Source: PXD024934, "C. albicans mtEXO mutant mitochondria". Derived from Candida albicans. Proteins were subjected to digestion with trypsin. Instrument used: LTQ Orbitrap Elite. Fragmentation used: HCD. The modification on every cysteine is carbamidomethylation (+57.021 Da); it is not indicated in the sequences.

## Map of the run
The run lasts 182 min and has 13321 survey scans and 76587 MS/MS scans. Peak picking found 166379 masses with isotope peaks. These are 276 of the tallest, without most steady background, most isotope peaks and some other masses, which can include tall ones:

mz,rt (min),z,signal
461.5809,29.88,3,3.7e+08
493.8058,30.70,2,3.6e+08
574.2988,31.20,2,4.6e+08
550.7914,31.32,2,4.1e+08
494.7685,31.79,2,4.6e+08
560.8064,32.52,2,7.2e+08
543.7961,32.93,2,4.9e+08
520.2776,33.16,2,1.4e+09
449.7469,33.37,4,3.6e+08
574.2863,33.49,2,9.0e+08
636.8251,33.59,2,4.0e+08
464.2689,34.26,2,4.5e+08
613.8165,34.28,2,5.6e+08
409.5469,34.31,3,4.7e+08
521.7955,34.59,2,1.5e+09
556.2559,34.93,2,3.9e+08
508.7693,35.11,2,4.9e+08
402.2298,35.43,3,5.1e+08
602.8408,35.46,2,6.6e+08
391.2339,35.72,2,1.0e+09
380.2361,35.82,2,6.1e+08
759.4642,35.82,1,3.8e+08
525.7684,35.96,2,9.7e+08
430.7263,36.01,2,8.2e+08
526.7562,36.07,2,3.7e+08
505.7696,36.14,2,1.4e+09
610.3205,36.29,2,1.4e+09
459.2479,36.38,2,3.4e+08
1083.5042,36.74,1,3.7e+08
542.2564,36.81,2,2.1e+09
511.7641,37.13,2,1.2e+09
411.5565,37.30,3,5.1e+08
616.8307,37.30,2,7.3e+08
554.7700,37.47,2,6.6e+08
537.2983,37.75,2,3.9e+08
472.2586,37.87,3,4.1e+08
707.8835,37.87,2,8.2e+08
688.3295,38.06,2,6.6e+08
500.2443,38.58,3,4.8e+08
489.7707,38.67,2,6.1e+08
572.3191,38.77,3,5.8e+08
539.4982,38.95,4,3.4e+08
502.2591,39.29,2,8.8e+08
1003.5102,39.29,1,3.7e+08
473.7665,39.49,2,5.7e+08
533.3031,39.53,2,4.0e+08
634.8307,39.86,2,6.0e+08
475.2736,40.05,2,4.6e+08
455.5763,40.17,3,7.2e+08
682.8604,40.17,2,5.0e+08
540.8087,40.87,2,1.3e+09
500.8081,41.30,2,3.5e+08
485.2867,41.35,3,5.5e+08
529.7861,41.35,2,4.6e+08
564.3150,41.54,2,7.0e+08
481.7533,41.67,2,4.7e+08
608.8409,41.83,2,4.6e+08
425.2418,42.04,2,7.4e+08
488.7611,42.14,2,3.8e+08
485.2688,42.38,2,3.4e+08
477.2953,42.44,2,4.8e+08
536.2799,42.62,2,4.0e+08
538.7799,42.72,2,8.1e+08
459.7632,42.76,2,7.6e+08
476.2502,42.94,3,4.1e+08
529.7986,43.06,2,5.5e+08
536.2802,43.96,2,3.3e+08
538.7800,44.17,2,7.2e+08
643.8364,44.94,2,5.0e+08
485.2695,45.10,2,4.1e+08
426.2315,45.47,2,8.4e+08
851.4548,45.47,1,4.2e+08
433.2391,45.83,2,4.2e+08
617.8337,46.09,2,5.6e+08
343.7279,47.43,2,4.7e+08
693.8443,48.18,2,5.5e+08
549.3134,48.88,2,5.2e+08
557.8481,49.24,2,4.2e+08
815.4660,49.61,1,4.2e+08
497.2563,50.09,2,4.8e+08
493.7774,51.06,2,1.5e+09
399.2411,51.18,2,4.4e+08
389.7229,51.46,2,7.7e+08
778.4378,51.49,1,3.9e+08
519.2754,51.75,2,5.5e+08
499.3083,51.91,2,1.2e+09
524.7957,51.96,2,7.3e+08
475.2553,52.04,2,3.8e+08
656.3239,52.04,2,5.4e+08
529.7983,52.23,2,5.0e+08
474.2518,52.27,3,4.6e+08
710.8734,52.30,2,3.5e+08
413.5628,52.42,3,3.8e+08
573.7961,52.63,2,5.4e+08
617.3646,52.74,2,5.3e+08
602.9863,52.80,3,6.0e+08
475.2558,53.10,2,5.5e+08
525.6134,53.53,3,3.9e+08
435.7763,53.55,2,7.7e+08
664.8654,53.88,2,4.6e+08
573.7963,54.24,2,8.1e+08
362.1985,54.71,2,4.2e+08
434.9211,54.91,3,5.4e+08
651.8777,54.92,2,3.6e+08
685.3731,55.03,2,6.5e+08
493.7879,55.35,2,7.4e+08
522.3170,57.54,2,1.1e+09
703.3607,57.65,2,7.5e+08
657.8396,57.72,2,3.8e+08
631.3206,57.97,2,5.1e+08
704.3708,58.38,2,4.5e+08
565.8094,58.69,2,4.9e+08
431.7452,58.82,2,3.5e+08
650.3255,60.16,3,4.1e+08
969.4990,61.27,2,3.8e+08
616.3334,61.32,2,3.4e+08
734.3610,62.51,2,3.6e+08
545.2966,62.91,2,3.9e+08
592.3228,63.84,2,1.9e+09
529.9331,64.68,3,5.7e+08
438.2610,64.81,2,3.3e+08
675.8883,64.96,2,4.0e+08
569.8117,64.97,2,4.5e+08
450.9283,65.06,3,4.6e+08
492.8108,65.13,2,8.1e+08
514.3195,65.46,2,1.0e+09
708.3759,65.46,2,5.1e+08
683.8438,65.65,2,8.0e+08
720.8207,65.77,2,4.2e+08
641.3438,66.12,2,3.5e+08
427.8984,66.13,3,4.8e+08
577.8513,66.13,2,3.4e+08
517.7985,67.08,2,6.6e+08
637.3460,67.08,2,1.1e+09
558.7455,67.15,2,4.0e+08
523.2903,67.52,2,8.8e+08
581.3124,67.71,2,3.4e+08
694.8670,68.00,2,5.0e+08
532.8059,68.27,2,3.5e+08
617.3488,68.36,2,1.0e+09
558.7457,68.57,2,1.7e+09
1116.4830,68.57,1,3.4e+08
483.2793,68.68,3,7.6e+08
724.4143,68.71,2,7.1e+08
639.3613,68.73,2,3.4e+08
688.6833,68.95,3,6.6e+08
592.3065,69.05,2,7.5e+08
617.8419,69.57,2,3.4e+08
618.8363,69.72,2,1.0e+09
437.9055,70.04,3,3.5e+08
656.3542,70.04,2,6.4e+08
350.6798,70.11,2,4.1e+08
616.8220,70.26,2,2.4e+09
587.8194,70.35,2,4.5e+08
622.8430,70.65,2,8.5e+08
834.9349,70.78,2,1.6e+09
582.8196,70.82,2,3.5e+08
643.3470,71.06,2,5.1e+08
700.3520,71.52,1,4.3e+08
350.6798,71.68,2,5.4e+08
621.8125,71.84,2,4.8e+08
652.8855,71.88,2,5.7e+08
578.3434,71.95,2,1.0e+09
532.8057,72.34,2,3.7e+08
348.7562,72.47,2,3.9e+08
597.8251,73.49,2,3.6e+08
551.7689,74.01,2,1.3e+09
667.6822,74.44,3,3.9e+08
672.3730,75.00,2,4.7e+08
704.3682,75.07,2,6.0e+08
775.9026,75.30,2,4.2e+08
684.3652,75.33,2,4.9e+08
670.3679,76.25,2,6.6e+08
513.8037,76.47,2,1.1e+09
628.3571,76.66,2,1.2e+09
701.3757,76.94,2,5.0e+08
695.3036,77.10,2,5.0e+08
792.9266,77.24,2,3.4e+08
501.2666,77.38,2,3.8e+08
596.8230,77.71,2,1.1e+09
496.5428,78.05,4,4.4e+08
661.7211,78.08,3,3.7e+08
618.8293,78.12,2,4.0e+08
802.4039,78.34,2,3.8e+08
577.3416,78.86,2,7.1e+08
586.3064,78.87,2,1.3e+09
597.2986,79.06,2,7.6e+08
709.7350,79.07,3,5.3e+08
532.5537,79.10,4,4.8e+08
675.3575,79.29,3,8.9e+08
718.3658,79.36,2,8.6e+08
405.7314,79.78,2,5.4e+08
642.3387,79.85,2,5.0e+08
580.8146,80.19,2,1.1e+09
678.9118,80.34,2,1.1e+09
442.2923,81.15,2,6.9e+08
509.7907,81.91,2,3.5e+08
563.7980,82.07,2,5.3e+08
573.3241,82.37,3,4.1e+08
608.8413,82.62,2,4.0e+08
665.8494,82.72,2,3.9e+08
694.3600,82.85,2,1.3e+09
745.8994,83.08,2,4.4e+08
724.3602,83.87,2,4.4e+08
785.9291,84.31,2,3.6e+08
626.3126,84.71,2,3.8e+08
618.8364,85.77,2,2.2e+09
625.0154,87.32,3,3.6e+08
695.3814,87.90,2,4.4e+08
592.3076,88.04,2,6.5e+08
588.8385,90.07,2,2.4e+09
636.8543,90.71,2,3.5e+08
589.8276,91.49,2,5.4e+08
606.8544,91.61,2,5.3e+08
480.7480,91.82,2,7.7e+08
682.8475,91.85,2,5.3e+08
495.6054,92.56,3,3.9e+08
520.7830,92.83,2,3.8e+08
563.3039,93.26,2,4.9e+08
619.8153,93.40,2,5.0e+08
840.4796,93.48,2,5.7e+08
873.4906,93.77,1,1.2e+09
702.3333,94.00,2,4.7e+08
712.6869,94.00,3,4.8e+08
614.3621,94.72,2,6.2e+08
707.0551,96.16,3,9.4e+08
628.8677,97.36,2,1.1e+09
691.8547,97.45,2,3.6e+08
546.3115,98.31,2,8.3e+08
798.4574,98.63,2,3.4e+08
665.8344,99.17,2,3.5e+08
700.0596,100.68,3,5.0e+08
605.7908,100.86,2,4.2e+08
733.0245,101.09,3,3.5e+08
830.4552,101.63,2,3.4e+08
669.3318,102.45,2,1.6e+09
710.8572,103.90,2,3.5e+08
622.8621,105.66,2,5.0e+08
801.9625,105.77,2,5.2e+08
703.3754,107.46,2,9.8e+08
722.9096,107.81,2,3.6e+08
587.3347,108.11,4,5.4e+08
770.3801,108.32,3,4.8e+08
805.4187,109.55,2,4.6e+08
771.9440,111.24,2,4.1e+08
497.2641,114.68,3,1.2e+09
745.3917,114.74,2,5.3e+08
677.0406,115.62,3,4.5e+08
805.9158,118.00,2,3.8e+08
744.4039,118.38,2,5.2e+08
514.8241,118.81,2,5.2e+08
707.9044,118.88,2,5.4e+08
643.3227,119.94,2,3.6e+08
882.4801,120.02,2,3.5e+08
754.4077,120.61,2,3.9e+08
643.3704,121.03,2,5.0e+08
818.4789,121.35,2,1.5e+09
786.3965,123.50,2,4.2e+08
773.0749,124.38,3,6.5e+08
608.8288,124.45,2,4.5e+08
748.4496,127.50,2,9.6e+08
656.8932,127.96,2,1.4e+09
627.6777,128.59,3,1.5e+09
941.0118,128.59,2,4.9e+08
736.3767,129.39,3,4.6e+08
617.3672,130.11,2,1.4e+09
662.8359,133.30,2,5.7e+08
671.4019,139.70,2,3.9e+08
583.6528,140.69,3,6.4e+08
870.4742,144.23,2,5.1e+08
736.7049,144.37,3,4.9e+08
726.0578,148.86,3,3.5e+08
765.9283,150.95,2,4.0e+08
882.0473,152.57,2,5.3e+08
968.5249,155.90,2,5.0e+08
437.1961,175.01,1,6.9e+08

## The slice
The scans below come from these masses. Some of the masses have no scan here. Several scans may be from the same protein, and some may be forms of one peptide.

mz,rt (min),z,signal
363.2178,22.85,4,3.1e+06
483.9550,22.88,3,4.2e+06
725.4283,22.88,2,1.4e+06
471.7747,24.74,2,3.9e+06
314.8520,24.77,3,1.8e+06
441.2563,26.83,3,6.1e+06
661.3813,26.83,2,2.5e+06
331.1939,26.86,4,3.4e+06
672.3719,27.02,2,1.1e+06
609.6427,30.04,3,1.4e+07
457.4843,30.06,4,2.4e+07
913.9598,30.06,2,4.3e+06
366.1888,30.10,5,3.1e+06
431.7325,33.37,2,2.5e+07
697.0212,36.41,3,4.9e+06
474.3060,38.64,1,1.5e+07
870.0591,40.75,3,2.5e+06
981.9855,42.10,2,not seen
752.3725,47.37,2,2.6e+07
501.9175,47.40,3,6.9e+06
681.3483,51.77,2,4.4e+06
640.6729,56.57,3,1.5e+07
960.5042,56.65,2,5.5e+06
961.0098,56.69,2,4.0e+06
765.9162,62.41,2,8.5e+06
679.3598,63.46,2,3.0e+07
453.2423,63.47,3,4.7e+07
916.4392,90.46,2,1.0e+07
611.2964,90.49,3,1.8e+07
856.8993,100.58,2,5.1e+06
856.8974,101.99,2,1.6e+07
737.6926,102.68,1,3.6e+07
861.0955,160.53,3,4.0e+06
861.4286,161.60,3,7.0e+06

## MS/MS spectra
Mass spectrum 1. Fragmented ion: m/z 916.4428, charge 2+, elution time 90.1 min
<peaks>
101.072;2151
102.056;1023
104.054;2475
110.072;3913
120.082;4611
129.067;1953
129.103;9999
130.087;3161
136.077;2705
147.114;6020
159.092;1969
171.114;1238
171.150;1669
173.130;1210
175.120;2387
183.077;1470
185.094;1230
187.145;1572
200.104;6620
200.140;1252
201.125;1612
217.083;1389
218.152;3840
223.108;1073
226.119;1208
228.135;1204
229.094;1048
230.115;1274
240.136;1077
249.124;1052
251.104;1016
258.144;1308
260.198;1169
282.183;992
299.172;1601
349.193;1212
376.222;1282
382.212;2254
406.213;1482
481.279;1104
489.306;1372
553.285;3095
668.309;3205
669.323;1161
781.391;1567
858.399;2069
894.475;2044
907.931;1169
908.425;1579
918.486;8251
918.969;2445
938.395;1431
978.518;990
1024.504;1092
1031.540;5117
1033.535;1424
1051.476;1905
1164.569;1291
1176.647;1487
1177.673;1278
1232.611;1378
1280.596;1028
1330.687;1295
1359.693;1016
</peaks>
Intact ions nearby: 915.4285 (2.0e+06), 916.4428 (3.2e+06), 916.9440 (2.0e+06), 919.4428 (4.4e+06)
Putative peptide: GATDENNVHLIDFGMAK (near certain)
Source protein: non-specific serine/threonine protein kinase (FOB64_000203, A0A8H6C375)
Fragment matches: {"y(1)": 147.114, "y(2)": 218.152, "y(3)": 349.193, "y(4)": 406.213, "y(5)": 553.285, "y(6)": 668.309, "y(7)": 781.391, "y(8)": 894.475, "y(9)": 1031.540, "b(2)": 129.067, "b(3)": 230.115, "b(9)": 938.395, "b(10)": 1051.476, "b(11)": 1164.569, "y(1)-H2O": 129.103, "y(1)-NH3": 130.087, "y(2)-H2O": 200.140, "y(2)-NH3": 201.125, "a(2)": 101.072, "prec-NH3^2": 907.931, "int. TD": 217.083, "int. NN": 229.094, "immonium E": 102.056, "immonium M": 104.054, "immonium H": 110.072, "immonium F": 120.082, "prec-NH3^2 iso1": 908.425}

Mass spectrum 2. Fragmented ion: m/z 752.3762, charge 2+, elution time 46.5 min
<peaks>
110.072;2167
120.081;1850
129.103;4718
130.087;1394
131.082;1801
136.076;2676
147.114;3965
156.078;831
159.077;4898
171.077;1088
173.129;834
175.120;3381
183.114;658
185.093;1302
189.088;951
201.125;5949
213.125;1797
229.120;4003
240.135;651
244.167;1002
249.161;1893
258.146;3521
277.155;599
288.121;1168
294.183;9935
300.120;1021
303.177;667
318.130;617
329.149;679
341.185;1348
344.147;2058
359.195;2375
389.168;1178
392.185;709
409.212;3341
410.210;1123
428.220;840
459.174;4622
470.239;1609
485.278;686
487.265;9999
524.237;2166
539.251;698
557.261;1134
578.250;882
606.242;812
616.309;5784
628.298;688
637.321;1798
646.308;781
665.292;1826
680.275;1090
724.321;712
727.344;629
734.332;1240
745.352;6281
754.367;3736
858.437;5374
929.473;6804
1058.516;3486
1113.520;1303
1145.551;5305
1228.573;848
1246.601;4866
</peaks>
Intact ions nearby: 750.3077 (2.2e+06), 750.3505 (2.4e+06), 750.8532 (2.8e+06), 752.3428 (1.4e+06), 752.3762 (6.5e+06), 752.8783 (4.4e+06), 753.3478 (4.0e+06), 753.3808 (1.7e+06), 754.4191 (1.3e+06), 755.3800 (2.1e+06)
Putative peptide: SAVTSEALEEPSQR (very likely)
Source protein: Large ribosomal subunit protein eL27 (RPL27A, A0A1D8PFG4)
Fragment matches: {"y(1)": 175.120, "y(2)": 303.177, "y(4)": 487.265, "y(5)": 616.309, "y(6)": 745.352, "y(7)": 858.437, "y(8)": 929.473, "y(9)": 1058.516, "y(10)": 1145.551, "y(11)": 1246.601, "b(2)": 159.077, "b(3)": 258.146, "b(4)": 359.195, "b(7)": 646.308, "y(4)-NH3": 470.239, "y(6)-H2O": 727.344, "b(3)-H2O": 240.135, "b(4)-H2O": 341.185, "b(5)-H2O": 428.220, "b(6)-H2O": 557.261, "b(7)-H2O": 628.298, "a(2)": 131.082, "int. TS-H2O": 171.077, "int. VT-CO": 173.129, "int. VT-H2O": 183.114, "int. PS": 185.093, "int. TS": 189.088, "int. VT": 201.125, "int. SEA": 288.121, "int. TSE-H2O": 300.120, "int. TSE": 318.130, "int. TSEA": 389.168}

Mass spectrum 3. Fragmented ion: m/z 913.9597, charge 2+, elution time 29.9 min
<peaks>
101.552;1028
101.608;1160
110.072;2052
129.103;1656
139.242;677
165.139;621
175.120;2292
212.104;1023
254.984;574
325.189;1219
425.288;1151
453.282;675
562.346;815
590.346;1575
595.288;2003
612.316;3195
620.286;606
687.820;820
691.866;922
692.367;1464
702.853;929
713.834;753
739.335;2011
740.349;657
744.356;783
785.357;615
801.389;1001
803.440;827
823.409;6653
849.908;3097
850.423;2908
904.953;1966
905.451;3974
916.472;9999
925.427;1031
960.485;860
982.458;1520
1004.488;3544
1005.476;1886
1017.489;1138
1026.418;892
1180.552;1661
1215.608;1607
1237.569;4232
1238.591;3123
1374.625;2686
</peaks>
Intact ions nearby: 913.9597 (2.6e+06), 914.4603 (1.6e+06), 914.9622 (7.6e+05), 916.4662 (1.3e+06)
Putative peptide: KPNLHGYGHPNPPNER (near certain)
Source protein: non-specific serine/threonine protein kinase (FOB64_000203, A0A8H6C375)
Fragment matches: {"y(1)": 175.120, "y(5)": 612.316, "y(7)": 823.409, "y(9)": 1017.489, "y(10)": 1180.552, "y(11)": 1237.569, "y(12)": 1374.625, "y(12)^2": 687.820, "y(13)^2": 744.356, "y(14)^2": 801.389, "y(15)^2": 849.908, "b(4)": 453.282, "b(5)": 590.346, "b(11)": 1215.608, "y(5)-NH3": 595.288, "b(8)-NH3": 850.423, "a(4)": 425.288, "a(5)": 562.346, "prec-H2O^2": 904.953, "prec-NH3^2": 905.451, "int. PN": 212.104, "int. PNL": 325.189, "immonium H": 110.072}

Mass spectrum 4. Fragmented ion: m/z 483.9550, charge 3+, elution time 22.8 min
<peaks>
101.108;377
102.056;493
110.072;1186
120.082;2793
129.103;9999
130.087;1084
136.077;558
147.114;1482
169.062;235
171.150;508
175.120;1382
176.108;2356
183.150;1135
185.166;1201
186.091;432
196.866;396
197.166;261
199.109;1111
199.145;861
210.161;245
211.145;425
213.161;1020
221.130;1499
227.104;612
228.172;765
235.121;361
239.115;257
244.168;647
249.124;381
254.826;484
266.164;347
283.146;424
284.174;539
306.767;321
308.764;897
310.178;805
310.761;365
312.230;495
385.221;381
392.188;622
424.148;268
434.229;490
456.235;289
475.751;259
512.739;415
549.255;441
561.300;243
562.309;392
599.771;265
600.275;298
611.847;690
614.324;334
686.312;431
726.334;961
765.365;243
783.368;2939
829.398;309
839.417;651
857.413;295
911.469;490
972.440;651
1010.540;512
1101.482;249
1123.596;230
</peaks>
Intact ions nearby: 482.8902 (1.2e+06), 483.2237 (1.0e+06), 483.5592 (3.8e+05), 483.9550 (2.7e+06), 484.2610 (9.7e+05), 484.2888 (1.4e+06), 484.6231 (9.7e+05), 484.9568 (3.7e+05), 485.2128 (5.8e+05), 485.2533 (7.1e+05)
Putative peptide: KVVIVKPHDEGTK (near certain)
Source protein: Large ribosomal subunit protein eL27 (RPL27A, A0A1D8PFG4)
Fragment matches: {"y(1)": 147.114, "y(4)": 434.229, "y(5)": 549.255, "y(6)": 686.312, "y(7)": 783.368, "y(7)^2": 392.188, "y(8)": 911.469, "y(8)^2": 456.235, "y(9)": 1010.540, "y(10)^2": 562.309, "y(11)^2": 611.847, "b(2)": 228.172, "y(1)-H2O": 129.103, "y(1)-NH3": 130.087, "y(7)-H2O": 765.365, "b(2)-H2O": 210.161, "b(2)-NH3": 211.145, "a(1)": 101.108, "int. VVI": 312.230, "immonium E": 102.056, "immonium H": 110.072}

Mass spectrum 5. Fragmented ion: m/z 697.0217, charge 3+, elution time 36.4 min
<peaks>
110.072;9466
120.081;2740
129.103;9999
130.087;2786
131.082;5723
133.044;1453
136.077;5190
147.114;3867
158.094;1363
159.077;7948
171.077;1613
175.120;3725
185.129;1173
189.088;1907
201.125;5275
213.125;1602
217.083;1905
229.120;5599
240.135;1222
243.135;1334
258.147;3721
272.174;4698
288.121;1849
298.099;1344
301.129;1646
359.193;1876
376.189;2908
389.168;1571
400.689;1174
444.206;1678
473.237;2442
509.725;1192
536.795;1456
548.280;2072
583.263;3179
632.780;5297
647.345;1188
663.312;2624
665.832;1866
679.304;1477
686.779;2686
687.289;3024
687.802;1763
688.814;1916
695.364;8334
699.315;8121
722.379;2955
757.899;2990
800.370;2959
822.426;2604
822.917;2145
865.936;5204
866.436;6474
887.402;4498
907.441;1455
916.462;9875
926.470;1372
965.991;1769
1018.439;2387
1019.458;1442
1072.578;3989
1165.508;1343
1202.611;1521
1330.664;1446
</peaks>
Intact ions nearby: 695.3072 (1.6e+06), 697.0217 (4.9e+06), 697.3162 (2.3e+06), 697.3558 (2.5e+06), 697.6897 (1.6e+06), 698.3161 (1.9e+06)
Against scan 2, this peptide measures about 585.31 Da heavier. Recurring here: that scan's b(2), b(3) and b(4). Shifted by that mass: that scan's y(4) to 1072.578 (y(9) here), y(6) to 1330.664 (y(11) here).
Putative peptide: SAVTSEALEEPSQREEAKK (near certain)
Source protein: Large ribosomal subunit protein eL27 (RPL27A, A0A1D8PFG4)
Fragment matches: {"y(1)": 147.114, "y(9)": 1072.578, "y(9)^2": 536.795, "y(11)": 1330.664, "y(11)^2": 665.832, "y(12)^2": 722.379, "y(13)^2": 757.899, "y(14)^2": 822.426, "y(15)^2": 865.936, "y(16)^2": 916.462, "y(17)^2": 965.991, "b(2)": 159.077, "b(3)": 258.147, "b(4)": 359.193, "y(1)-H2O": 129.103, "y(1)-NH3": 130.087, "y(16)-H2O^2": 907.441, "b(3)-H2O": 240.135, "a(2)": 131.082, "int. SEA": 288.121, "int. TSEA": 389.168, "y(15)^2 iso1": 866.436}
Probably mixed in: VEFMSHDASNTR, 2+, precursor 697.31. Ions: y(1) 175.120, b(2) 229.120, b(3) 376.189, y(5) 548.280, y(6) 663.312, y(7) 800.370, y(8) 887.402, y(9) 1018.439, y(10) 1165.508

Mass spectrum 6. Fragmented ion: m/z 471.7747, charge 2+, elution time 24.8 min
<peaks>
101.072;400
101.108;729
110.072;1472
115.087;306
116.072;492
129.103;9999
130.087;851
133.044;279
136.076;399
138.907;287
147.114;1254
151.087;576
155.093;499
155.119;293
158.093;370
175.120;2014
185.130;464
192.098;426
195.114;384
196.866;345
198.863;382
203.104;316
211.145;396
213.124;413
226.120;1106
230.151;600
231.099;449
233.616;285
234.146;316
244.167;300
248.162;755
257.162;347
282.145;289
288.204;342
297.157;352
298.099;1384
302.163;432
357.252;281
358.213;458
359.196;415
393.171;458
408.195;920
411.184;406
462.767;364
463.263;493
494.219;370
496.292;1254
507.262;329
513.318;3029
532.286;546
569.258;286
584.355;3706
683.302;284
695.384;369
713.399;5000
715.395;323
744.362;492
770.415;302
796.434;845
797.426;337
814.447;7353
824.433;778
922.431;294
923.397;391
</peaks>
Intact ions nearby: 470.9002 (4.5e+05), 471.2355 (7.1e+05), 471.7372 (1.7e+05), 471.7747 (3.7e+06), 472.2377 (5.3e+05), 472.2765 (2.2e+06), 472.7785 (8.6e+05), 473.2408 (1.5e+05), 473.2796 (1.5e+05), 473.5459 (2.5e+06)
Putative peptide: KTEAPQLR (near certain)
Source protein: non-specific serine/threonine protein kinase (FOB64_000203, A0A8H6C375)
Fragment matches: {"y(1)": 175.120, "y(2)": 288.204, "y(4)": 513.318, "y(4)^2": 257.162, "y(5)": 584.355, "y(6)": 713.399, "y(7)": 814.447, "b(2)": 230.151, "b(3)": 359.196, "y(1)-NH3": 158.093, "y(4)-NH3": 496.292, "y(6)-H2O": 695.384, "y(7)-H2O": 796.434, "y(7)-NH3": 797.426, "b(2)-NH3": 213.124, "a(1)": 101.108, "prec-H2O^2": 462.767, "prec-NH3^2": 463.263, "int. TE-CO": 203.104, "int. PQ": 226.120, "int. TE": 231.099, "int. APQ": 297.157, "immonium Q": 101.072}

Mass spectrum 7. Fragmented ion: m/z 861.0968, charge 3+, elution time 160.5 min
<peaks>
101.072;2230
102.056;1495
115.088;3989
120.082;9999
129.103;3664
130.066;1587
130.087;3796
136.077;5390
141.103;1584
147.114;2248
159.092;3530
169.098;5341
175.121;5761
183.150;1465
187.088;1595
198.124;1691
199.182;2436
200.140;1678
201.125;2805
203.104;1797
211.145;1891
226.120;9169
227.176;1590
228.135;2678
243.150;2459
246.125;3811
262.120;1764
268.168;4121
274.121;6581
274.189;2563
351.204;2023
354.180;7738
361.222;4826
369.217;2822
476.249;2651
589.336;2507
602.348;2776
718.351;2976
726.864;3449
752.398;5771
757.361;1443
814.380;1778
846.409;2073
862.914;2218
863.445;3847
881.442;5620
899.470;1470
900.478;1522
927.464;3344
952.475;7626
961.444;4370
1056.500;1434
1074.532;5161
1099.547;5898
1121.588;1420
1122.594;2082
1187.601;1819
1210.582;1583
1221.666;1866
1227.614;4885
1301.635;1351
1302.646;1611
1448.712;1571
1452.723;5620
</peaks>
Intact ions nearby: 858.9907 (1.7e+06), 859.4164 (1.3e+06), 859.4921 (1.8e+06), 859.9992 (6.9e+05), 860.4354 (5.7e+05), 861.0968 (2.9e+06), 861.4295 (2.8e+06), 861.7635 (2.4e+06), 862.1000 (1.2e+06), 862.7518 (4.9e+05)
Putative peptide: TTPAVTLCDGLPQQFAEYLDSVR (near certain)
Source protein: non-specific serine/threonine protein kinase (FOB64_000203, A0A8H6C375)
Fragment matches: {"y(1)": 175.121, "y(2)": 274.189, "y(3)": 361.222, "y(4)": 476.249, "y(5)": 589.336, "y(6)": 752.398, "y(7)": 881.442, "y(8)": 952.475, "y(9)": 1099.547, "y(10)": 1227.614, "y(12)": 1452.723, "y(12)^2": 726.864, "b(2)": 203.104, "y(10)-NH3": 1210.582, "y(12)-NH3^2": 718.351, "int. PAV": 268.168, "int. PQQ": 354.180, "int. TPAV": 369.217, "immonium Q": 101.072, "immonium E": 102.056, "immonium F": 120.082, "immonium Y": 136.077}

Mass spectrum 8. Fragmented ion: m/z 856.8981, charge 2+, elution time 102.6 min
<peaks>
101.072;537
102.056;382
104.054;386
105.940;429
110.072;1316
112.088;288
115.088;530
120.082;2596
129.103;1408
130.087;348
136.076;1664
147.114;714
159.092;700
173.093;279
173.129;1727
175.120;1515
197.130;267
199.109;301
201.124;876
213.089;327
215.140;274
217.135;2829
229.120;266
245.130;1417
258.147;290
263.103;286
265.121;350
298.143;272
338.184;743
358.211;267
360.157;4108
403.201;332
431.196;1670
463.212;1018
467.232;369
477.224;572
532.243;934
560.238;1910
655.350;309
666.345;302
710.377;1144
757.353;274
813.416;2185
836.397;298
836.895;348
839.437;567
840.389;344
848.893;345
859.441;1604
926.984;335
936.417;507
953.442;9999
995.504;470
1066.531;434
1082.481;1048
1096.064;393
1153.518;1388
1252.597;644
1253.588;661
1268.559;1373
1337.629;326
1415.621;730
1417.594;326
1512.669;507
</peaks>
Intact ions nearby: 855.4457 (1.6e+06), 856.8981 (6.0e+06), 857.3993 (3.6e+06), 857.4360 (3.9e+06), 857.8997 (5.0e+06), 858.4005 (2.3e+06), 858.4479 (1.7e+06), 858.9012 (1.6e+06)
Putative peptide: SLPFDAEPPYEEYR (near certain)
Source protein: non-specific serine/threonine protein kinase (FOB64_000203, A0A8H6C375)
Fragment matches: {"y(1)": 175.120, "y(2)": 338.184, "y(3)": 467.232, "y(7)": 953.442, "y(7)^2": 477.224, "y(8)": 1082.481, "y(9)": 1153.518, "y(10)": 1268.559, "y(11)": 1415.621, "y(12)": 1512.669, "b(2)": 201.124, "y(7)-NH3": 936.417, "a(2)": 173.129, "int. PF-CO": 217.135, "int. PF": 245.130, "int. FD": 263.103, "int. AEP": 298.143, "int. PFD": 360.157, "int. PFDA": 431.196, "int. PFDAE": 560.238, "immonium E": 102.056, "immonium R-NH3": 112.088, "immonium F": 120.082, "immonium Y": 136.076}

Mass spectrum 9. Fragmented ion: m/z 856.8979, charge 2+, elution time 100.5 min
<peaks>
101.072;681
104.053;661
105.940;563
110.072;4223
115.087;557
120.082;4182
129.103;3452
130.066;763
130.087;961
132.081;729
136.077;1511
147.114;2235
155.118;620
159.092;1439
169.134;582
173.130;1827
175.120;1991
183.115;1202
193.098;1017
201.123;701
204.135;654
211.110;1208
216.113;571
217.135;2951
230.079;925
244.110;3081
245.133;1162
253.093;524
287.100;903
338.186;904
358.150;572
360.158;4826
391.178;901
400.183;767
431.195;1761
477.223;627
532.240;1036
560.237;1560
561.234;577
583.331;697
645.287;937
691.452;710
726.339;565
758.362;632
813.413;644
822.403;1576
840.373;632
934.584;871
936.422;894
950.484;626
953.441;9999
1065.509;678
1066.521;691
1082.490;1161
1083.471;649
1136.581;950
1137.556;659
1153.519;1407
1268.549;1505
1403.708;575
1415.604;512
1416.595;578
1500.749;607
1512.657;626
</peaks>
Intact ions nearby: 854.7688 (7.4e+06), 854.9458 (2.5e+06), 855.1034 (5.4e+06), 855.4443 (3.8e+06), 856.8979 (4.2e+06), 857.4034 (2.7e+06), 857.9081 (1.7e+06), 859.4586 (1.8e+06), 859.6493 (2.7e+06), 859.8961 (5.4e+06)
The same precursor as scan 8, but 2 min earlier. The peaks in common include scan 8's y(2), y(7), y(7)^2, y(8), y(9), y(10), y(11) and y(12).
Putative peptide: SLPFDAEPPYEEYR (near certain)
Source protein: non-specific serine/threonine protein kinase (FOB64_000203, A0A8H6C375)
Fragment matches: {"y(1)": 175.120, "y(2)": 338.186, "y(7)": 953.441, "y(7)^2": 477.223, "y(8)": 1082.490, "y(9)": 1153.519, "y(10)": 1268.549, "y(11)": 1415.604, "y(12)": 1512.657, "b(2)": 201.123, "y(7)-NH3": 936.422, "b(2)-H2O": 183.115, "a(2)": 173.130, "int. PFD": 360.158, "int. PFDA": 431.195, "int. PFDAE": 560.237, "immonium F": 120.082, "immonium Y": 136.077, "y(11) iso1": 1416.595}

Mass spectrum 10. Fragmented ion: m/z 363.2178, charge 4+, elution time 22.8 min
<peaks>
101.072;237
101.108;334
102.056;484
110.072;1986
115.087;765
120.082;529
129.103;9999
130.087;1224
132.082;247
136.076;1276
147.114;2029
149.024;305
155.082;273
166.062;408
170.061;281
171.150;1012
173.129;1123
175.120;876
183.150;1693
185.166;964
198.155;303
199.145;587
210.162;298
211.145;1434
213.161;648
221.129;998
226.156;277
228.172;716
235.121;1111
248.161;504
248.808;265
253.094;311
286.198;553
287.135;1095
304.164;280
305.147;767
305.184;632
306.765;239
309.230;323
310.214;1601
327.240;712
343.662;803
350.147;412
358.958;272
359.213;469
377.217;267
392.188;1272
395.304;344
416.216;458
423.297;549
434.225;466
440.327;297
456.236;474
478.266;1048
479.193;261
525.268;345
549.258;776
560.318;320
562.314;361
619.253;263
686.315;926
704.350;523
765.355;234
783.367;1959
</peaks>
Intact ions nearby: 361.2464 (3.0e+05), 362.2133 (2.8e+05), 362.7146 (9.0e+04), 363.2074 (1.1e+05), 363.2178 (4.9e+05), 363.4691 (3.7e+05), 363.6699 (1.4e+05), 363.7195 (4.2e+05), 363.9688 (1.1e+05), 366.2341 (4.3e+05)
The same neutral mass as scan 4, in a different charge state and at about the same time. The peaks in common include scan 4's y(1), y(4), y(5), y(6), y(7), y(7)^2, y(8)^2 and y(10)^2.
Putative peptide: KVVIVKPHDEGTK (near certain)
Source protein: Large ribosomal subunit protein eL27 (RPL27A, A0A1D8PFG4)
Fragment matches: {"y(1)": 147.114, "y(2)": 248.161, "y(3)": 305.184, "y(4)": 434.225, "y(5)": 549.258, "y(6)": 686.315, "y(6)^2": 343.662, "y(7)": 783.367, "y(7)^2": 392.188, "y(8)^2": 456.236, "y(10)^2": 562.314, "b(2)": 228.172, "b(3)": 327.240, "b(4)": 440.327, "y(1)-H2O": 129.103, "y(1)-NH3": 130.087, "y(4)-H2O": 416.216, "y(7)-H2O": 765.355, "b(2)-H2O": 210.162, "b(2)-NH3": 211.145, "b(3)-H2O": 309.230, "b(3)-NH3": 310.214, "b(4)-NH3": 423.297, "a(1)": 101.108, "prec-NH3^4": 358.958, "int. PHD": 350.147, "int. PHDE": 479.193, "immonium E": 102.056, "immonium H": 110.072}

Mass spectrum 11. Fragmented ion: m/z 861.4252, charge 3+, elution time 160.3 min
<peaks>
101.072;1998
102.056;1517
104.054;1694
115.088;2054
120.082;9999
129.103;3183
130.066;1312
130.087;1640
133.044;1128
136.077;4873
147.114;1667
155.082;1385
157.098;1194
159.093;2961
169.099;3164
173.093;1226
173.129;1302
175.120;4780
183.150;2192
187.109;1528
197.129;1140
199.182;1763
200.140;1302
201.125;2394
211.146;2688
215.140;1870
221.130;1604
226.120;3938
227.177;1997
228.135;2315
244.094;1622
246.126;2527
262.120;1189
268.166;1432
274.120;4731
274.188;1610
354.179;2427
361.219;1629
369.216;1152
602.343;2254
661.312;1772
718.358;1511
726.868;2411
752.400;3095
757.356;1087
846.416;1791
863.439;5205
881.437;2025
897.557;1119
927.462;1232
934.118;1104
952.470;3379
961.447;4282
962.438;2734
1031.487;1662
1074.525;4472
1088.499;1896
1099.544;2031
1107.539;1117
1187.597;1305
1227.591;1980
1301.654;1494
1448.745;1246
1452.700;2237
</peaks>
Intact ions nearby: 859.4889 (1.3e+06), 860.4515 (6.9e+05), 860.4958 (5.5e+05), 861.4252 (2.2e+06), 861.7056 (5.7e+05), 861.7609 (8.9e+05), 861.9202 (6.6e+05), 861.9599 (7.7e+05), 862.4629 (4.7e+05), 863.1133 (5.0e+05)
Putative peptide: TTPAVTLCDGLPQQFAEYLDSVR with an M+1 precursor (very likely)
Source protein: non-specific serine/threonine protein kinase (FOB64_000203, A0A8H6C375)
Fragment matches: {"y(1)": 175.120, "y(2)": 274.188, "y(3)": 361.219, "y(6)": 752.400, "y(7)": 881.437, "y(8)": 952.470, "y(9)": 1099.544, "y(10)": 1227.591, "y(12)": 1452.700, "y(12)^2": 726.868, "y(7)-H2O": 863.439, "y(12)-NH3^2": 718.358, "int. PAV": 268.166, "int. PQQ": 354.179, "int. TPAV": 369.216, "immonium Q": 101.072, "immonium E": 102.056, "immonium F": 120.082, "immonium C(cam)": 133.044, "immonium Y": 136.077}

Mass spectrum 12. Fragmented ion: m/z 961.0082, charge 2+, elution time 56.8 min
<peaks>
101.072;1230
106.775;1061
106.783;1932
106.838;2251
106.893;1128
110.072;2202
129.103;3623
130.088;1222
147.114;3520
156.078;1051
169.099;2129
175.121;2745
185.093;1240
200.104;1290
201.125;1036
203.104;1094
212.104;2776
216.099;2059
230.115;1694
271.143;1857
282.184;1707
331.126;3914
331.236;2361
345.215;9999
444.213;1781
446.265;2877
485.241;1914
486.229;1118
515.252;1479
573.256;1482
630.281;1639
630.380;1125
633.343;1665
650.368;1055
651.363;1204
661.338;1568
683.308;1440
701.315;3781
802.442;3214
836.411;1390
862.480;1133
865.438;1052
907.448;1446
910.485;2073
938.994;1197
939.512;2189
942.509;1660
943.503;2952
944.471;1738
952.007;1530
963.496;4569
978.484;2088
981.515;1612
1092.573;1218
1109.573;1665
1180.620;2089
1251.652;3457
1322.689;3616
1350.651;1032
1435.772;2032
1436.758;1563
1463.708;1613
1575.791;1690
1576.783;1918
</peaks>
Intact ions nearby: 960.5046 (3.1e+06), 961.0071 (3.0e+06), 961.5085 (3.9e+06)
Putative peptide: TTNPALAAAQASHNNIPTK with an M+1 precursor (very likely)
Source protein: non-specific serine/threonine protein kinase (FOB64_000203, A0A8H6C375)
Fragment matches: {"y(1)": 147.114, "y(3)": 345.215, "y(8)": 910.485, "y(9)": 981.515, "y(10)": 1109.573, "y(11)": 1180.620, "y(12)": 1251.652, "y(13)": 1322.689, "y(14)": 1435.772, "y(16)^2": 802.442, "b(2)": 203.104, "b(5)": 485.241, "b(16)": 1575.791, "y(1)-H2O": 129.103, "y(1)-NH3": 130.088, "y(9)-H2O": 963.496, "b(2)-H2O": 185.093, "int. AAQ": 271.143, "int. PAL": 282.184, "immonium Q": 101.072, "immonium H": 110.072, "b(16) iso1": 1576.783}

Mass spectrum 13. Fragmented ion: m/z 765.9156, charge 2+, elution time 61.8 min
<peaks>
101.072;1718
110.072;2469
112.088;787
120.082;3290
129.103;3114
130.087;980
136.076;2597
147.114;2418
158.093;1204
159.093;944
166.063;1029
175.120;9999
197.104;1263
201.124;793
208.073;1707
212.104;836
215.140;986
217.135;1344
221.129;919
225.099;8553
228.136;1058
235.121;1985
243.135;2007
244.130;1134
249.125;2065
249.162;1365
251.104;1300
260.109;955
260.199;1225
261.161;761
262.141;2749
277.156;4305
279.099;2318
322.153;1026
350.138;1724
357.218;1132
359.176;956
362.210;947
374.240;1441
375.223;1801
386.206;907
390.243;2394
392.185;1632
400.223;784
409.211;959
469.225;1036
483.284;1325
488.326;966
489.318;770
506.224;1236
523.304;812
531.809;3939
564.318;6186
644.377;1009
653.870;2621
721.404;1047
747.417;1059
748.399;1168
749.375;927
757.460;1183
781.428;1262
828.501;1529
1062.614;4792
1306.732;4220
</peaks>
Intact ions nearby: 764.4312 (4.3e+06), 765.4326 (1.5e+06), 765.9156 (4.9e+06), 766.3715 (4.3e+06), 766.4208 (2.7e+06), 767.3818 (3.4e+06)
Putative peptide: SHPFPHAIVAGIER (near certain)
Source protein: Large ribosomal subunit protein eL27 (RPL27A, A0A1D8PFG4)
Fragment matches: {"y(1)": 175.120, "y(6)": 644.377, "y(7)": 757.460, "y(8)": 828.501, "y(9)^2": 483.284, "y(10)": 1062.614, "y(10)^2": 531.809, "y(12)": 1306.732, "y(12)^2": 653.870, "b(2)": 225.099, "b(3)": 322.153, "b(4)": 469.225, "y(1)-NH3": 158.093, "y(3)-NH3": 400.223, "a(2)": 197.104, "int. IE-CO": 215.140, "int. VAG": 228.136, "int. HP": 235.121, "int. IE": 243.135, "immonium H": 110.072, "immonium R-NH3": 112.088, "immonium F": 120.082}

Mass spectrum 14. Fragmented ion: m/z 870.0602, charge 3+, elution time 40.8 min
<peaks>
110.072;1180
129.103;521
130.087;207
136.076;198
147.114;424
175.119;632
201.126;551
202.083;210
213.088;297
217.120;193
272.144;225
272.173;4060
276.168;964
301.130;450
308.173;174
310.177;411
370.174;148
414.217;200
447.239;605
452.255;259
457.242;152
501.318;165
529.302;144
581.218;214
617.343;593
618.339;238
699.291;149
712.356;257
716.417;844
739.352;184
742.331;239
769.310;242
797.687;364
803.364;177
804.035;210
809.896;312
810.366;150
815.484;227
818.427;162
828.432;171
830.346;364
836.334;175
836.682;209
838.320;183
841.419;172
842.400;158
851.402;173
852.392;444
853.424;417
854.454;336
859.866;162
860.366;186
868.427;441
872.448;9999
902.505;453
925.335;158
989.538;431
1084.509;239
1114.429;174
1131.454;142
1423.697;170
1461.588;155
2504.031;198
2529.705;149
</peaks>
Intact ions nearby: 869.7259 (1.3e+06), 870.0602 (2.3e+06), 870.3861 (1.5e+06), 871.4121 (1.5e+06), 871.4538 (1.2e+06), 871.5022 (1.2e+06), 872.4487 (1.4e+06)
Putative peptide: QMNHSTSSSNGN[+0.9840]GSNNSSVVGLHYK with an M+1 precursor (toss-up) / QMNHSTSSSNGNGSNN[+0.9840]SSVVGLHYK with an M+1 precursor (long shot) / QMNHSTSSSNGNGSN[+0.9840]NSSVVGLHYK with an M+1 precursor (long shot) / QMNHSTSSSN[+0.9840]GNGSNNSSVVGLHYK with an M+1 precursor (long shot)
Source protein: non-specific serine/threonine protein kinase (FOB64_000203, A0A8H6C375)
Fragment matches (top candidate): {"y(1)": 147.114, "y(2)": 310.177, "y(3)": 447.239, "y(5)": 617.343, "y(6)": 716.417, "y(7)": 815.484, "y(8)": 902.505, "y(9)": 989.538, "b(6)": 699.291, "b(11)": 1131.454, "y(1)-H2O": 129.103, "y(1)-NH3": 130.087, "b(5)-NH3": 581.218, "b(11)-NH3": 1114.429, "immonium H": 110.072, "immonium Y": 136.076}

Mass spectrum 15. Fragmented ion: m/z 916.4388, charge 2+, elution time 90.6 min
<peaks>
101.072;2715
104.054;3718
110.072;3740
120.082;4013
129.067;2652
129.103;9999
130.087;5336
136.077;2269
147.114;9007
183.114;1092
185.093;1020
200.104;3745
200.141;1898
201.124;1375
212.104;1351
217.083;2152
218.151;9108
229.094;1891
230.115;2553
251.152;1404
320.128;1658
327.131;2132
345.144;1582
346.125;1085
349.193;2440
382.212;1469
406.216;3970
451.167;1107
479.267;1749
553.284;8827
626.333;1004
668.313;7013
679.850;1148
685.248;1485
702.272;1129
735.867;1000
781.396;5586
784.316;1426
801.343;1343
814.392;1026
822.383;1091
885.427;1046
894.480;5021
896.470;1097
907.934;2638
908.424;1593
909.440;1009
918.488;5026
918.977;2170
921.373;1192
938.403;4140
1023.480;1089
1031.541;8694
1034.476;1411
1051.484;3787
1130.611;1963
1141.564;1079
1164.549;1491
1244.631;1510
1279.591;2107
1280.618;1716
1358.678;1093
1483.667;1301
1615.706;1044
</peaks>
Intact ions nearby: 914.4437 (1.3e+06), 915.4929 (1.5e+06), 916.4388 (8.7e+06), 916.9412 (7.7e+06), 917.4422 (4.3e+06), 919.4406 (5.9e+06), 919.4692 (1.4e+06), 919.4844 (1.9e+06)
The same precursor as scan 1. The peaks in common include scan 1's y(2), y(3), y(4), y(5), y(6), y(7), y(8) and y(9).
Putative peptide: GATDENNVHLIDFGMAK (near certain)
Source protein: non-specific serine/threonine protein kinase (FOB64_000203, A0A8H6C375)
Fragment matches: {"y(1)": 147.114, "y(2)": 218.151, "y(3)": 349.193, "y(4)": 406.216, "y(5)": 553.284, "y(6)": 668.313, "y(7)": 781.396, "y(8)": 894.480, "y(9)": 1031.541, "y(10)": 1130.611, "y(12)^2": 679.850, "b(2)": 129.067, "b(3)": 230.115, "b(4)": 345.144, "b(7)": 702.272, "b(8)": 801.343, "b(9)": 938.403, "b(10)": 1051.484, "b(12)": 1279.591, "y(1)-H2O": 129.103, "y(1)-NH3": 130.087, "y(2)-H2O": 200.141, "y(2)-NH3": 201.124, "y(13)-NH3^2": 735.867, "b(3)-H2O": 212.104, "b(4)-H2O": 327.131, "b(7)-NH3": 685.248, "b(8)-NH3": 784.316, "b(9)-NH3": 921.373, "a(2)": 101.072, "prec-NH3^2": 907.934, "int. TD": 217.083, "int. NN": 229.094, "int. HL": 251.152, "int. DFG": 320.128, "int. TDE": 346.125, "int. DFGM": 451.167, "int. HLID": 479.267, "immonium M": 104.054, "immonium H": 110.072, "immonium F": 120.082}

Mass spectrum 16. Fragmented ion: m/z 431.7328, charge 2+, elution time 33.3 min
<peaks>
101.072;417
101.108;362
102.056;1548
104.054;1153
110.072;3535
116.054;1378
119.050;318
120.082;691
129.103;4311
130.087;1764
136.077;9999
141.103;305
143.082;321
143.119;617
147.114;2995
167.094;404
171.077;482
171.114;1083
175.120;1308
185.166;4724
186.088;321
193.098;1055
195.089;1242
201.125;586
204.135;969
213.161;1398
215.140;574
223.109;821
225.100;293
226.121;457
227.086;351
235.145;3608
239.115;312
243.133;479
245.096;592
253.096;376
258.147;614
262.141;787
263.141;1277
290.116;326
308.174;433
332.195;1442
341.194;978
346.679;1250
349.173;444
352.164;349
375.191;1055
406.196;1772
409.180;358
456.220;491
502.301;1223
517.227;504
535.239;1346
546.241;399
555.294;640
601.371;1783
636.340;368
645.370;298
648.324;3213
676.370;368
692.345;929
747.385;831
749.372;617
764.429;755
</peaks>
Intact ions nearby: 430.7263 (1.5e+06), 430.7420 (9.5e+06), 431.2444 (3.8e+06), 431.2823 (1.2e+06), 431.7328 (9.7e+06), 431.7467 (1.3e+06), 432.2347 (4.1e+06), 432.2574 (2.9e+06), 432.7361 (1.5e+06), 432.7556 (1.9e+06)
Putative peptide: unidentified
Part of the spectrum fits: LVIEGSDK, 2+, precursor 430.74. Ions: y(1) 147.114, b(2) 213.161, y(2) 262.141, y(3) 349.173, y(4) 406.196, y(5) 535.239, y(6) 648.324, y(7) 747.385

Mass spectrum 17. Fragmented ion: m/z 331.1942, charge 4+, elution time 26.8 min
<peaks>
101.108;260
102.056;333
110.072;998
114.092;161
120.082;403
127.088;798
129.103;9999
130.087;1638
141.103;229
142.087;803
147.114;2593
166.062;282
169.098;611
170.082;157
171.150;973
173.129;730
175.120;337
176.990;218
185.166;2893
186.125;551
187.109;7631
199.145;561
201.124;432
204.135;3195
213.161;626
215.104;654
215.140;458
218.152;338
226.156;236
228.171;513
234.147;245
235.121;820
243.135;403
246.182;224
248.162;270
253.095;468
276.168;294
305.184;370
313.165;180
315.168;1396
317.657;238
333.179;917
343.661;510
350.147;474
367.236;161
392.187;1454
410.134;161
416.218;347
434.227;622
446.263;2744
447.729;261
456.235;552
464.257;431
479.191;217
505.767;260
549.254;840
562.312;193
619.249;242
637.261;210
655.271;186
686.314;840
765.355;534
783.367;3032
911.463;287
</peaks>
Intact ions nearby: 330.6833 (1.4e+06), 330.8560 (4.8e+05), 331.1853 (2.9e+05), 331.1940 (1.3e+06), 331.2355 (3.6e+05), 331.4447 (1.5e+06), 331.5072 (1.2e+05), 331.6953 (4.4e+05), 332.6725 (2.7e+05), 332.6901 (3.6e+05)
Against scan 10, the neutral mass is about 128.09 Da lighter. The peaks in common include that scan's y(4), y(5), y(6), y(6)^2, y(7), y(7)^2, y(8)^2 and y(10)^2. Shifted by that mass: scan 10's b(3) to 199.145 (b(2) here).
Putative peptide: VVIVKPHDEGTK (near certain)
Source protein: Large ribosomal subunit protein eL27 (RPL27A, A0A1D8PFG4)
Fragment matches: {"y(1)": 147.114, "y(2)": 248.162, "y(3)": 305.184, "y(4)": 434.227, "y(5)": 549.254, "y(6)": 686.314, "y(6)^2": 343.661, "y(7)": 783.367, "y(7)^2": 392.187, "y(8)": 911.463, "y(8)^2": 456.235, "y(9)^2": 505.767, "y(10)^2": 562.312, "b(2)": 199.145, "y(1)-H2O": 129.103, "y(1)-NH3": 130.087, "y(4)-H2O": 416.218, "y(7)-H2O": 765.355, "a(2)": 171.150, "int. PHD": 350.147, "int. PHDE": 479.191, "int. PHDEGT": 637.261, "immonium K": 101.108, "immonium E": 102.056, "immonium H": 110.072}

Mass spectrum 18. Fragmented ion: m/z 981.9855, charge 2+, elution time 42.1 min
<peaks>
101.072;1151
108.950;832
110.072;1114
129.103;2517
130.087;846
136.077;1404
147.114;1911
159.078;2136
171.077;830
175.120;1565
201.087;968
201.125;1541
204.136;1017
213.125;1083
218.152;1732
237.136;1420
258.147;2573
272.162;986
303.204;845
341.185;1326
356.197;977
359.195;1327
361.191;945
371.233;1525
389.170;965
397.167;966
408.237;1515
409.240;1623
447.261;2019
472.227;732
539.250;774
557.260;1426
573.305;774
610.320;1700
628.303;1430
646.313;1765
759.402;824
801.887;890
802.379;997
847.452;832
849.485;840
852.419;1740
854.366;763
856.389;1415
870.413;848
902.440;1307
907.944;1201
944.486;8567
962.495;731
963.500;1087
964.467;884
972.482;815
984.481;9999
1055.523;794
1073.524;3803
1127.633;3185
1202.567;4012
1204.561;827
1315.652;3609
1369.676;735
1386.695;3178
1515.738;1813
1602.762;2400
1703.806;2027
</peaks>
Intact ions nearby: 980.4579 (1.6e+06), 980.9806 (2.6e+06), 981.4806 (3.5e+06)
Putative peptide: SAVTSEALEEPSQREEAK with an M+2 precursor (near certain)
Source protein: Large ribosomal subunit protein eL27 (RPL27A, A0A1D8PFG4)
Fragment matches: {"y(1)": 147.114, "y(2)": 218.152, "y(8)": 944.486, "y(9)": 1073.524, "y(10)": 1202.567, "y(11)": 1315.652, "y(12)": 1386.695, "y(13)": 1515.738, "y(14)": 1602.762, "y(14)^2": 801.887, "y(15)": 1703.806, "y(15)^2": 852.419, "b(2)": 159.078, "b(3)": 258.147, "b(4)": 359.195, "b(7)": 646.313, "b(8)": 759.402, "y(1)-H2O": 129.103, "y(1)-NH3": 130.087, "y(2)-NH3": 201.125, "y(9)-H2O": 1055.523, "y(12)-NH3": 1369.676, "b(4)-H2O": 341.185, "b(6)-H2O": 557.260, "b(7)-H2O": 628.303, "b(9)-H2O": 870.413, "prec-NH3^2": 972.482, "int. EA": 201.087, "int. AVT": 272.162, "int. TSEA": 389.170, "immonium Q": 101.072}

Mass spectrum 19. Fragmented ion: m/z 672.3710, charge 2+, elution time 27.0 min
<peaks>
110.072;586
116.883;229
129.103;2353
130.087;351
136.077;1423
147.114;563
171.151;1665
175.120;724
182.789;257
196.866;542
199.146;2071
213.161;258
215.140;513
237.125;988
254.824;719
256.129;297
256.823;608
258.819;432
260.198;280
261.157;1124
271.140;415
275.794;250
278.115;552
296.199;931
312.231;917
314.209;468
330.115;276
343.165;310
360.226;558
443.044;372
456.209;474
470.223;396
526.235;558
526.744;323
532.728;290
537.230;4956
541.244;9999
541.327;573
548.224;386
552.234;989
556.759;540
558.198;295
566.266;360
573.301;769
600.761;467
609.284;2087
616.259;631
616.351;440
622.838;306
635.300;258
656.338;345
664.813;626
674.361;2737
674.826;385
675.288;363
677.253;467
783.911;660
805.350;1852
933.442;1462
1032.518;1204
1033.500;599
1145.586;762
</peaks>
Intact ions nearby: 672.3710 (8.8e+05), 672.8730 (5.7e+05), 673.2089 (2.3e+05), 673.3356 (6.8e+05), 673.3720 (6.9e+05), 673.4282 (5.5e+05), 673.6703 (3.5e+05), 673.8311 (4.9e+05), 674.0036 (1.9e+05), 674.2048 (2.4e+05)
Relative to scan 17, the neutral mass is about 21.98 Da heavier. The peaks in common include that scan's b(2) and y(1). Moved by the same mass, divided by the ion's charge: scan 17's y(4) to 456.209, y(7) to 805.350, y(8) to 933.442, y(10)^2 to 573.301.
Putative peptide: VVIVKPHDEGTK with a sodium ion in place of a proton (+21.982 Da); the site is not settled (very likely)
Source protein: Large ribosomal subunit protein eL27 (RPL27A, A0A1D8PFG4)
Fragment matches: {"y(1)": 147.114, "y(4)": 456.209, "y(7)": 805.350, "y(8)": 933.442, "y(9)": 1032.518, "y(10)": 1145.586, "y(10)^2": 573.301, "y(11)^2": 622.838, "b(2)": 199.146, "b(3)": 312.231, "y(1)-H2O": 129.103, "y(1)-NH3": 130.087, "a(2)": 171.151, "int. PHDE[+21.9819]G": 558.198, "immonium H": 110.072}

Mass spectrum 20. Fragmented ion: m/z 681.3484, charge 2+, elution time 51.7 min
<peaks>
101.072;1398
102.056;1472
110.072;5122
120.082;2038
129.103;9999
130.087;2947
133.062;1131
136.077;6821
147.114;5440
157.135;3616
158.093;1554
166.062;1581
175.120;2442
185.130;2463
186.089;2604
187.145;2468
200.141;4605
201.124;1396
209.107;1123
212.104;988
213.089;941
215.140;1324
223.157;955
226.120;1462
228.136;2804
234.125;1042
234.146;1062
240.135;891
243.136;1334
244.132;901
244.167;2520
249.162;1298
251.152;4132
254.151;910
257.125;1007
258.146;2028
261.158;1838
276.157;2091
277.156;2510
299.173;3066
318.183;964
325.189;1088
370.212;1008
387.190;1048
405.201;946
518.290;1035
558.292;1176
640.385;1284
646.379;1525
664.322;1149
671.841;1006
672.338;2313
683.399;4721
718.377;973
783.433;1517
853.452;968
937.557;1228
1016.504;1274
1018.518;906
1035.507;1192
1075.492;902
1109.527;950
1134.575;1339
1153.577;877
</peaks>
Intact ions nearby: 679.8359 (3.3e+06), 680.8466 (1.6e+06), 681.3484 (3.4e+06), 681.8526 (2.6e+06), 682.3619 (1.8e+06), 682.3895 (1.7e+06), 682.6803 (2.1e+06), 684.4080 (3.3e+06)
Putative peptide: NIVTSETQNDLK (likely)
Source protein: Uncharacterized protein (CAALFM_C201900CA, A0A1D8PGI1), if the peptide is right
Fragment matches: {"y(1)": 147.114, "y(6)": 718.377, "y(9)": 1035.507, "y(10)": 1134.575, "b(2)": 228.136, "y(1)-H2O": 129.103, "y(1)-NH3": 130.087, "a(2)": 200.141, "immonium Q": 101.072, "immonium E": 102.056}

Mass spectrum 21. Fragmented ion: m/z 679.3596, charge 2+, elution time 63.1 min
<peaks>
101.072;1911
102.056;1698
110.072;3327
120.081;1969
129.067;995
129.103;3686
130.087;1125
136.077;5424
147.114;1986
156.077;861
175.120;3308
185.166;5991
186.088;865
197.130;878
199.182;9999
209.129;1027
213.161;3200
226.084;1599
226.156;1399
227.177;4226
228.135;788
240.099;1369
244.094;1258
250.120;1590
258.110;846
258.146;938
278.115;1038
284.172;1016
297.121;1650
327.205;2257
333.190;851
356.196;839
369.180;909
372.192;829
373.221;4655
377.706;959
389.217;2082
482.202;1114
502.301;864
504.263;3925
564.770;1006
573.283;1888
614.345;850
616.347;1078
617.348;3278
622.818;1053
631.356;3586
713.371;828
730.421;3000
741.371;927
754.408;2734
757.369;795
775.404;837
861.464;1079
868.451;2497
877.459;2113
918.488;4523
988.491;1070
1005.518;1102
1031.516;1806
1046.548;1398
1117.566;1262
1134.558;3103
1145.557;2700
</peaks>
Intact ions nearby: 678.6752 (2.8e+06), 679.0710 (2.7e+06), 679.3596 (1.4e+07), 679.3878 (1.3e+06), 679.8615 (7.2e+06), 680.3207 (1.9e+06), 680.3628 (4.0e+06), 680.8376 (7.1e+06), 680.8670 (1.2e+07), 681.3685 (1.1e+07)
Putative peptide: LVNYNHLMPTR (near certain)
Source protein: Large ribosomal subunit protein eL27 (RPL27A, A0A1D8PFG4)
Fragment matches: {"y(1)": 175.120, "y(3)": 373.221, "y(4)": 504.263, "y(5)": 617.348, "y(6)": 754.408, "y(6)^2": 377.706, "y(7)": 868.451, "y(8)": 1031.516, "y(9)": 1145.557, "y(9)^2": 573.283, "y(10)^2": 622.818, "b(2)": 213.161, "b(3)": 327.205, "b(6)": 741.371, "y(3)-NH3": 356.196, "y(9)-NH3^2": 564.770, "a(2)": 185.166, "immonium H": 110.072, "immonium Y": 136.077}

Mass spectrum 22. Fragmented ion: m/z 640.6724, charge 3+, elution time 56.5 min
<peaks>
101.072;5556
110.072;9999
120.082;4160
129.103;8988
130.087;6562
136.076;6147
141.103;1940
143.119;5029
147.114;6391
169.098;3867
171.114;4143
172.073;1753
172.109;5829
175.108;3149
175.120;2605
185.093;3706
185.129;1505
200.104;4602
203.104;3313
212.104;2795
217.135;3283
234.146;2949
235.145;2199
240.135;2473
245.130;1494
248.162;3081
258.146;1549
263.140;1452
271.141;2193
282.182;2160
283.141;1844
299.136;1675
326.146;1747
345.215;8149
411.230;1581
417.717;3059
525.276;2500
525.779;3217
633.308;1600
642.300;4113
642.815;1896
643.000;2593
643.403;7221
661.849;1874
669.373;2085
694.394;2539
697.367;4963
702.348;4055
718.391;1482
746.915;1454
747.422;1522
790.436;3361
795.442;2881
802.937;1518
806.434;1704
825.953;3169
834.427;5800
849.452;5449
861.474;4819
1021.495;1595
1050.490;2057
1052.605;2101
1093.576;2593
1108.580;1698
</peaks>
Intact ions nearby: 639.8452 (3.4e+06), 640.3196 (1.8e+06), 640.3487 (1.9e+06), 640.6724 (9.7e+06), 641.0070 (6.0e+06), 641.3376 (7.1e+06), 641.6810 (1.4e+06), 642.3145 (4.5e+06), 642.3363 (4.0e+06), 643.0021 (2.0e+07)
Putative peptide: TTNPALAAAQASHNNIPTK (very likely)
Source protein: non-specific serine/threonine protein kinase (FOB64_000203, A0A8H6C375)
Fragment matches: {"y(1)": 147.114, "y(2)": 248.162, "y(3)": 345.215, "y(13)^2": 661.849, "y(14)^2": 718.391, "b(2)": 203.104, "y(1)-H2O": 129.103, "y(1)-NH3": 130.087, "b(2)-H2O": 185.093, "b(3)-H2O": 299.136, "a(2)": 175.108, "int. AAQ": 271.141, "int. PAL": 282.182, "int. NPA": 283.141, "immonium Q": 101.072, "immonium H": 110.072}

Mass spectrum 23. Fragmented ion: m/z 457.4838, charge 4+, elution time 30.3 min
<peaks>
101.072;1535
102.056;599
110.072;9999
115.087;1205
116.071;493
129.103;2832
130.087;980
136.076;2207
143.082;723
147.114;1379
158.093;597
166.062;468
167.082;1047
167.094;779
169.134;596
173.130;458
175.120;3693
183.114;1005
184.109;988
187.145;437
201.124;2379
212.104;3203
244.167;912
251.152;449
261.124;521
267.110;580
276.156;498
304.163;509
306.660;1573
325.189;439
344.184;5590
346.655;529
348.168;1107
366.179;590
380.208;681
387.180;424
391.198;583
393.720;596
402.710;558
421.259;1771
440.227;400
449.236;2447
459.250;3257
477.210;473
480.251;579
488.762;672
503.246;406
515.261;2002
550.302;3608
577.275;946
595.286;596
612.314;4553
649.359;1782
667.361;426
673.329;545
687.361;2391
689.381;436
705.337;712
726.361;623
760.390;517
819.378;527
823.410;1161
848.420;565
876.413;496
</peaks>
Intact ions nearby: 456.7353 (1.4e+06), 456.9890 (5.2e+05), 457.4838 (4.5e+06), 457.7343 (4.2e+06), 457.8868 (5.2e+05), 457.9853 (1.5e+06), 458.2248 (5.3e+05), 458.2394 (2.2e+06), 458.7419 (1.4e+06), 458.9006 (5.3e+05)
Same neutral mass as scan 3, in a different charge state and at about the same time. Recurring here: that scan's y(1), y(5) and y(7).
Putative peptide: KPNLHGYGHPNPPNER (very likely)
Source protein: non-specific serine/threonine protein kinase (FOB64_000203, A0A8H6C375)
Fragment matches: {"y(1)": 175.120, "y(2)": 304.163, "y(4)": 515.261, "y(5)": 612.314, "y(5)^2": 306.660, "y(6)": 726.361, "y(7)": 823.410, "y(1)-NH3": 158.093, "y(5)-NH3": 595.286, "int. PNL": 325.189, "immonium E": 102.056, "immonium H": 110.072, "immonium Y": 136.076}

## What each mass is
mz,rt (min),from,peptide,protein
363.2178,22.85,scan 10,KVVIVKPHDEGTK,RPL27A
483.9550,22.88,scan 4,KVVIVKPHDEGTK,RPL27A
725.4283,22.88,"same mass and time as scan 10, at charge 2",KVVIVKPHDEGTK,RPL27A
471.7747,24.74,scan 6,KTEAPQLR,non-specific serine/threonine protein kinase (A0A8H6C375)
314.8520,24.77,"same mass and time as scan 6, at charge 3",KTEAPQLR,non-specific serine/threonine protein kinase (A0A8H6C375)
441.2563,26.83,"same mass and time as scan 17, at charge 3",VVIVKPHDEGTK,RPL27A
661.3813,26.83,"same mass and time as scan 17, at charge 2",VVIVKPHDEGTK,RPL27A
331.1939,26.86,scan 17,VVIVKPHDEGTK,RPL27A
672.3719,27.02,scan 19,VVIVKPHDEGTK with a sodium ion in place of a proton (+21.982 Da) (unlocalised),RPL27A
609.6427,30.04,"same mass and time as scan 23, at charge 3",KPNLHGYGHPNPPNER,non-specific serine/threonine protein kinase (A0A8H6C375)
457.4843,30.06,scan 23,KPNLHGYGHPNPPNER,non-specific serine/threonine protein kinase (A0A8H6C375)
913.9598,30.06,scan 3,KPNLHGYGHPNPPNER,non-specific serine/threonine protein kinase (A0A8H6C375)
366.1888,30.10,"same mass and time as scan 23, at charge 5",KPNLHGYGHPNPPNER,non-specific serine/threonine protein kinase (A0A8H6C375)
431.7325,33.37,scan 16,unassigned,-
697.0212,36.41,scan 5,SAVTSEALEEPSQREEAKK,RPL27A
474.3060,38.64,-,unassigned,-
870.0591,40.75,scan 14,QMNHSTSSSNGN[+0.9840]GSNNSSVVGLHYK with an M+1 precursor (uncertain),non-specific serine/threonine protein kinase (A0A8H6C375)
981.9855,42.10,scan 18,SAVTSEALEEPSQREEAK with an M+2 precursor,RPL27A
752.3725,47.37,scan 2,SAVTSEALEEPSQR,RPL27A
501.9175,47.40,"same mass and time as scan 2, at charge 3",SAVTSEALEEPSQR,RPL27A
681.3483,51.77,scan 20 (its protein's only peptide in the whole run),NIVTSETQNDLK (uncertain),"Uncharacterized protein (A0A1D8PGI1), if the peptide is right (rests on one peptide)"
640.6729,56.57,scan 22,TTNPALAAAQASHNNIPTK,non-specific serine/threonine protein kinase (A0A8H6C375)
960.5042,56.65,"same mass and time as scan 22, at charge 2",TTNPALAAAQASHNNIPTK,non-specific serine/threonine protein kinase (A0A8H6C375)
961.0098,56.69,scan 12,TTNPALAAAQASHNNIPTK with an M+1 precursor,non-specific serine/threonine protein kinase (A0A8H6C375)
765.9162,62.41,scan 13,SHPFPHAIVAGIER,RPL27A
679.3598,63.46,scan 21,LVNYNHLMPTR,RPL27A
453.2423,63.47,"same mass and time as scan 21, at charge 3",LVNYNHLMPTR,RPL27A
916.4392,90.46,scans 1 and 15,GATDENNVHLIDFGMAK,non-specific serine/threonine protein kinase (A0A8H6C375)
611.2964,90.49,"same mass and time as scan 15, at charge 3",GATDENNVHLIDFGMAK,non-specific serine/threonine protein kinase (A0A8H6C375)
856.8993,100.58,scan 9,SLPFDAEPPYEEYR,non-specific serine/threonine protein kinase (A0A8H6C375)
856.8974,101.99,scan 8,SLPFDAEPPYEEYR,non-specific serine/threonine protein kinase (A0A8H6C375)
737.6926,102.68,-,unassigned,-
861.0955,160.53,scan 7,TTPAVTLCDGLPQQFAEYLDSVR,non-specific serine/threonine protein kinase (A0A8H6C375)
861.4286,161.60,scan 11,TTPAVTLCDGLPQQFAEYLDSVR with an M+1 precursor,non-specific serine/threonine protein kinase (A0A8H6C375)

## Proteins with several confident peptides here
- Scans 1, 3, 6, 7, 8, 9, 11, 12, 14, 15, 22 and 23: 7 peptides of non-specific serine/threonine protein kinase (FOB64_000203, A0A8H6C375). These scans cover residues 2-45, 78-85, 175-191, 271-307 and 343-358 of its 491 residues.
- Scans 2, 4, 5, 10, 13, 17, 18, 19 and 21: 7 peptides of Large ribosomal subunit protein eL27 (RPL27A, A0A1D8PFG4). These scans cover residues 22-48, 74-84 and 94-112 of its 136 residues.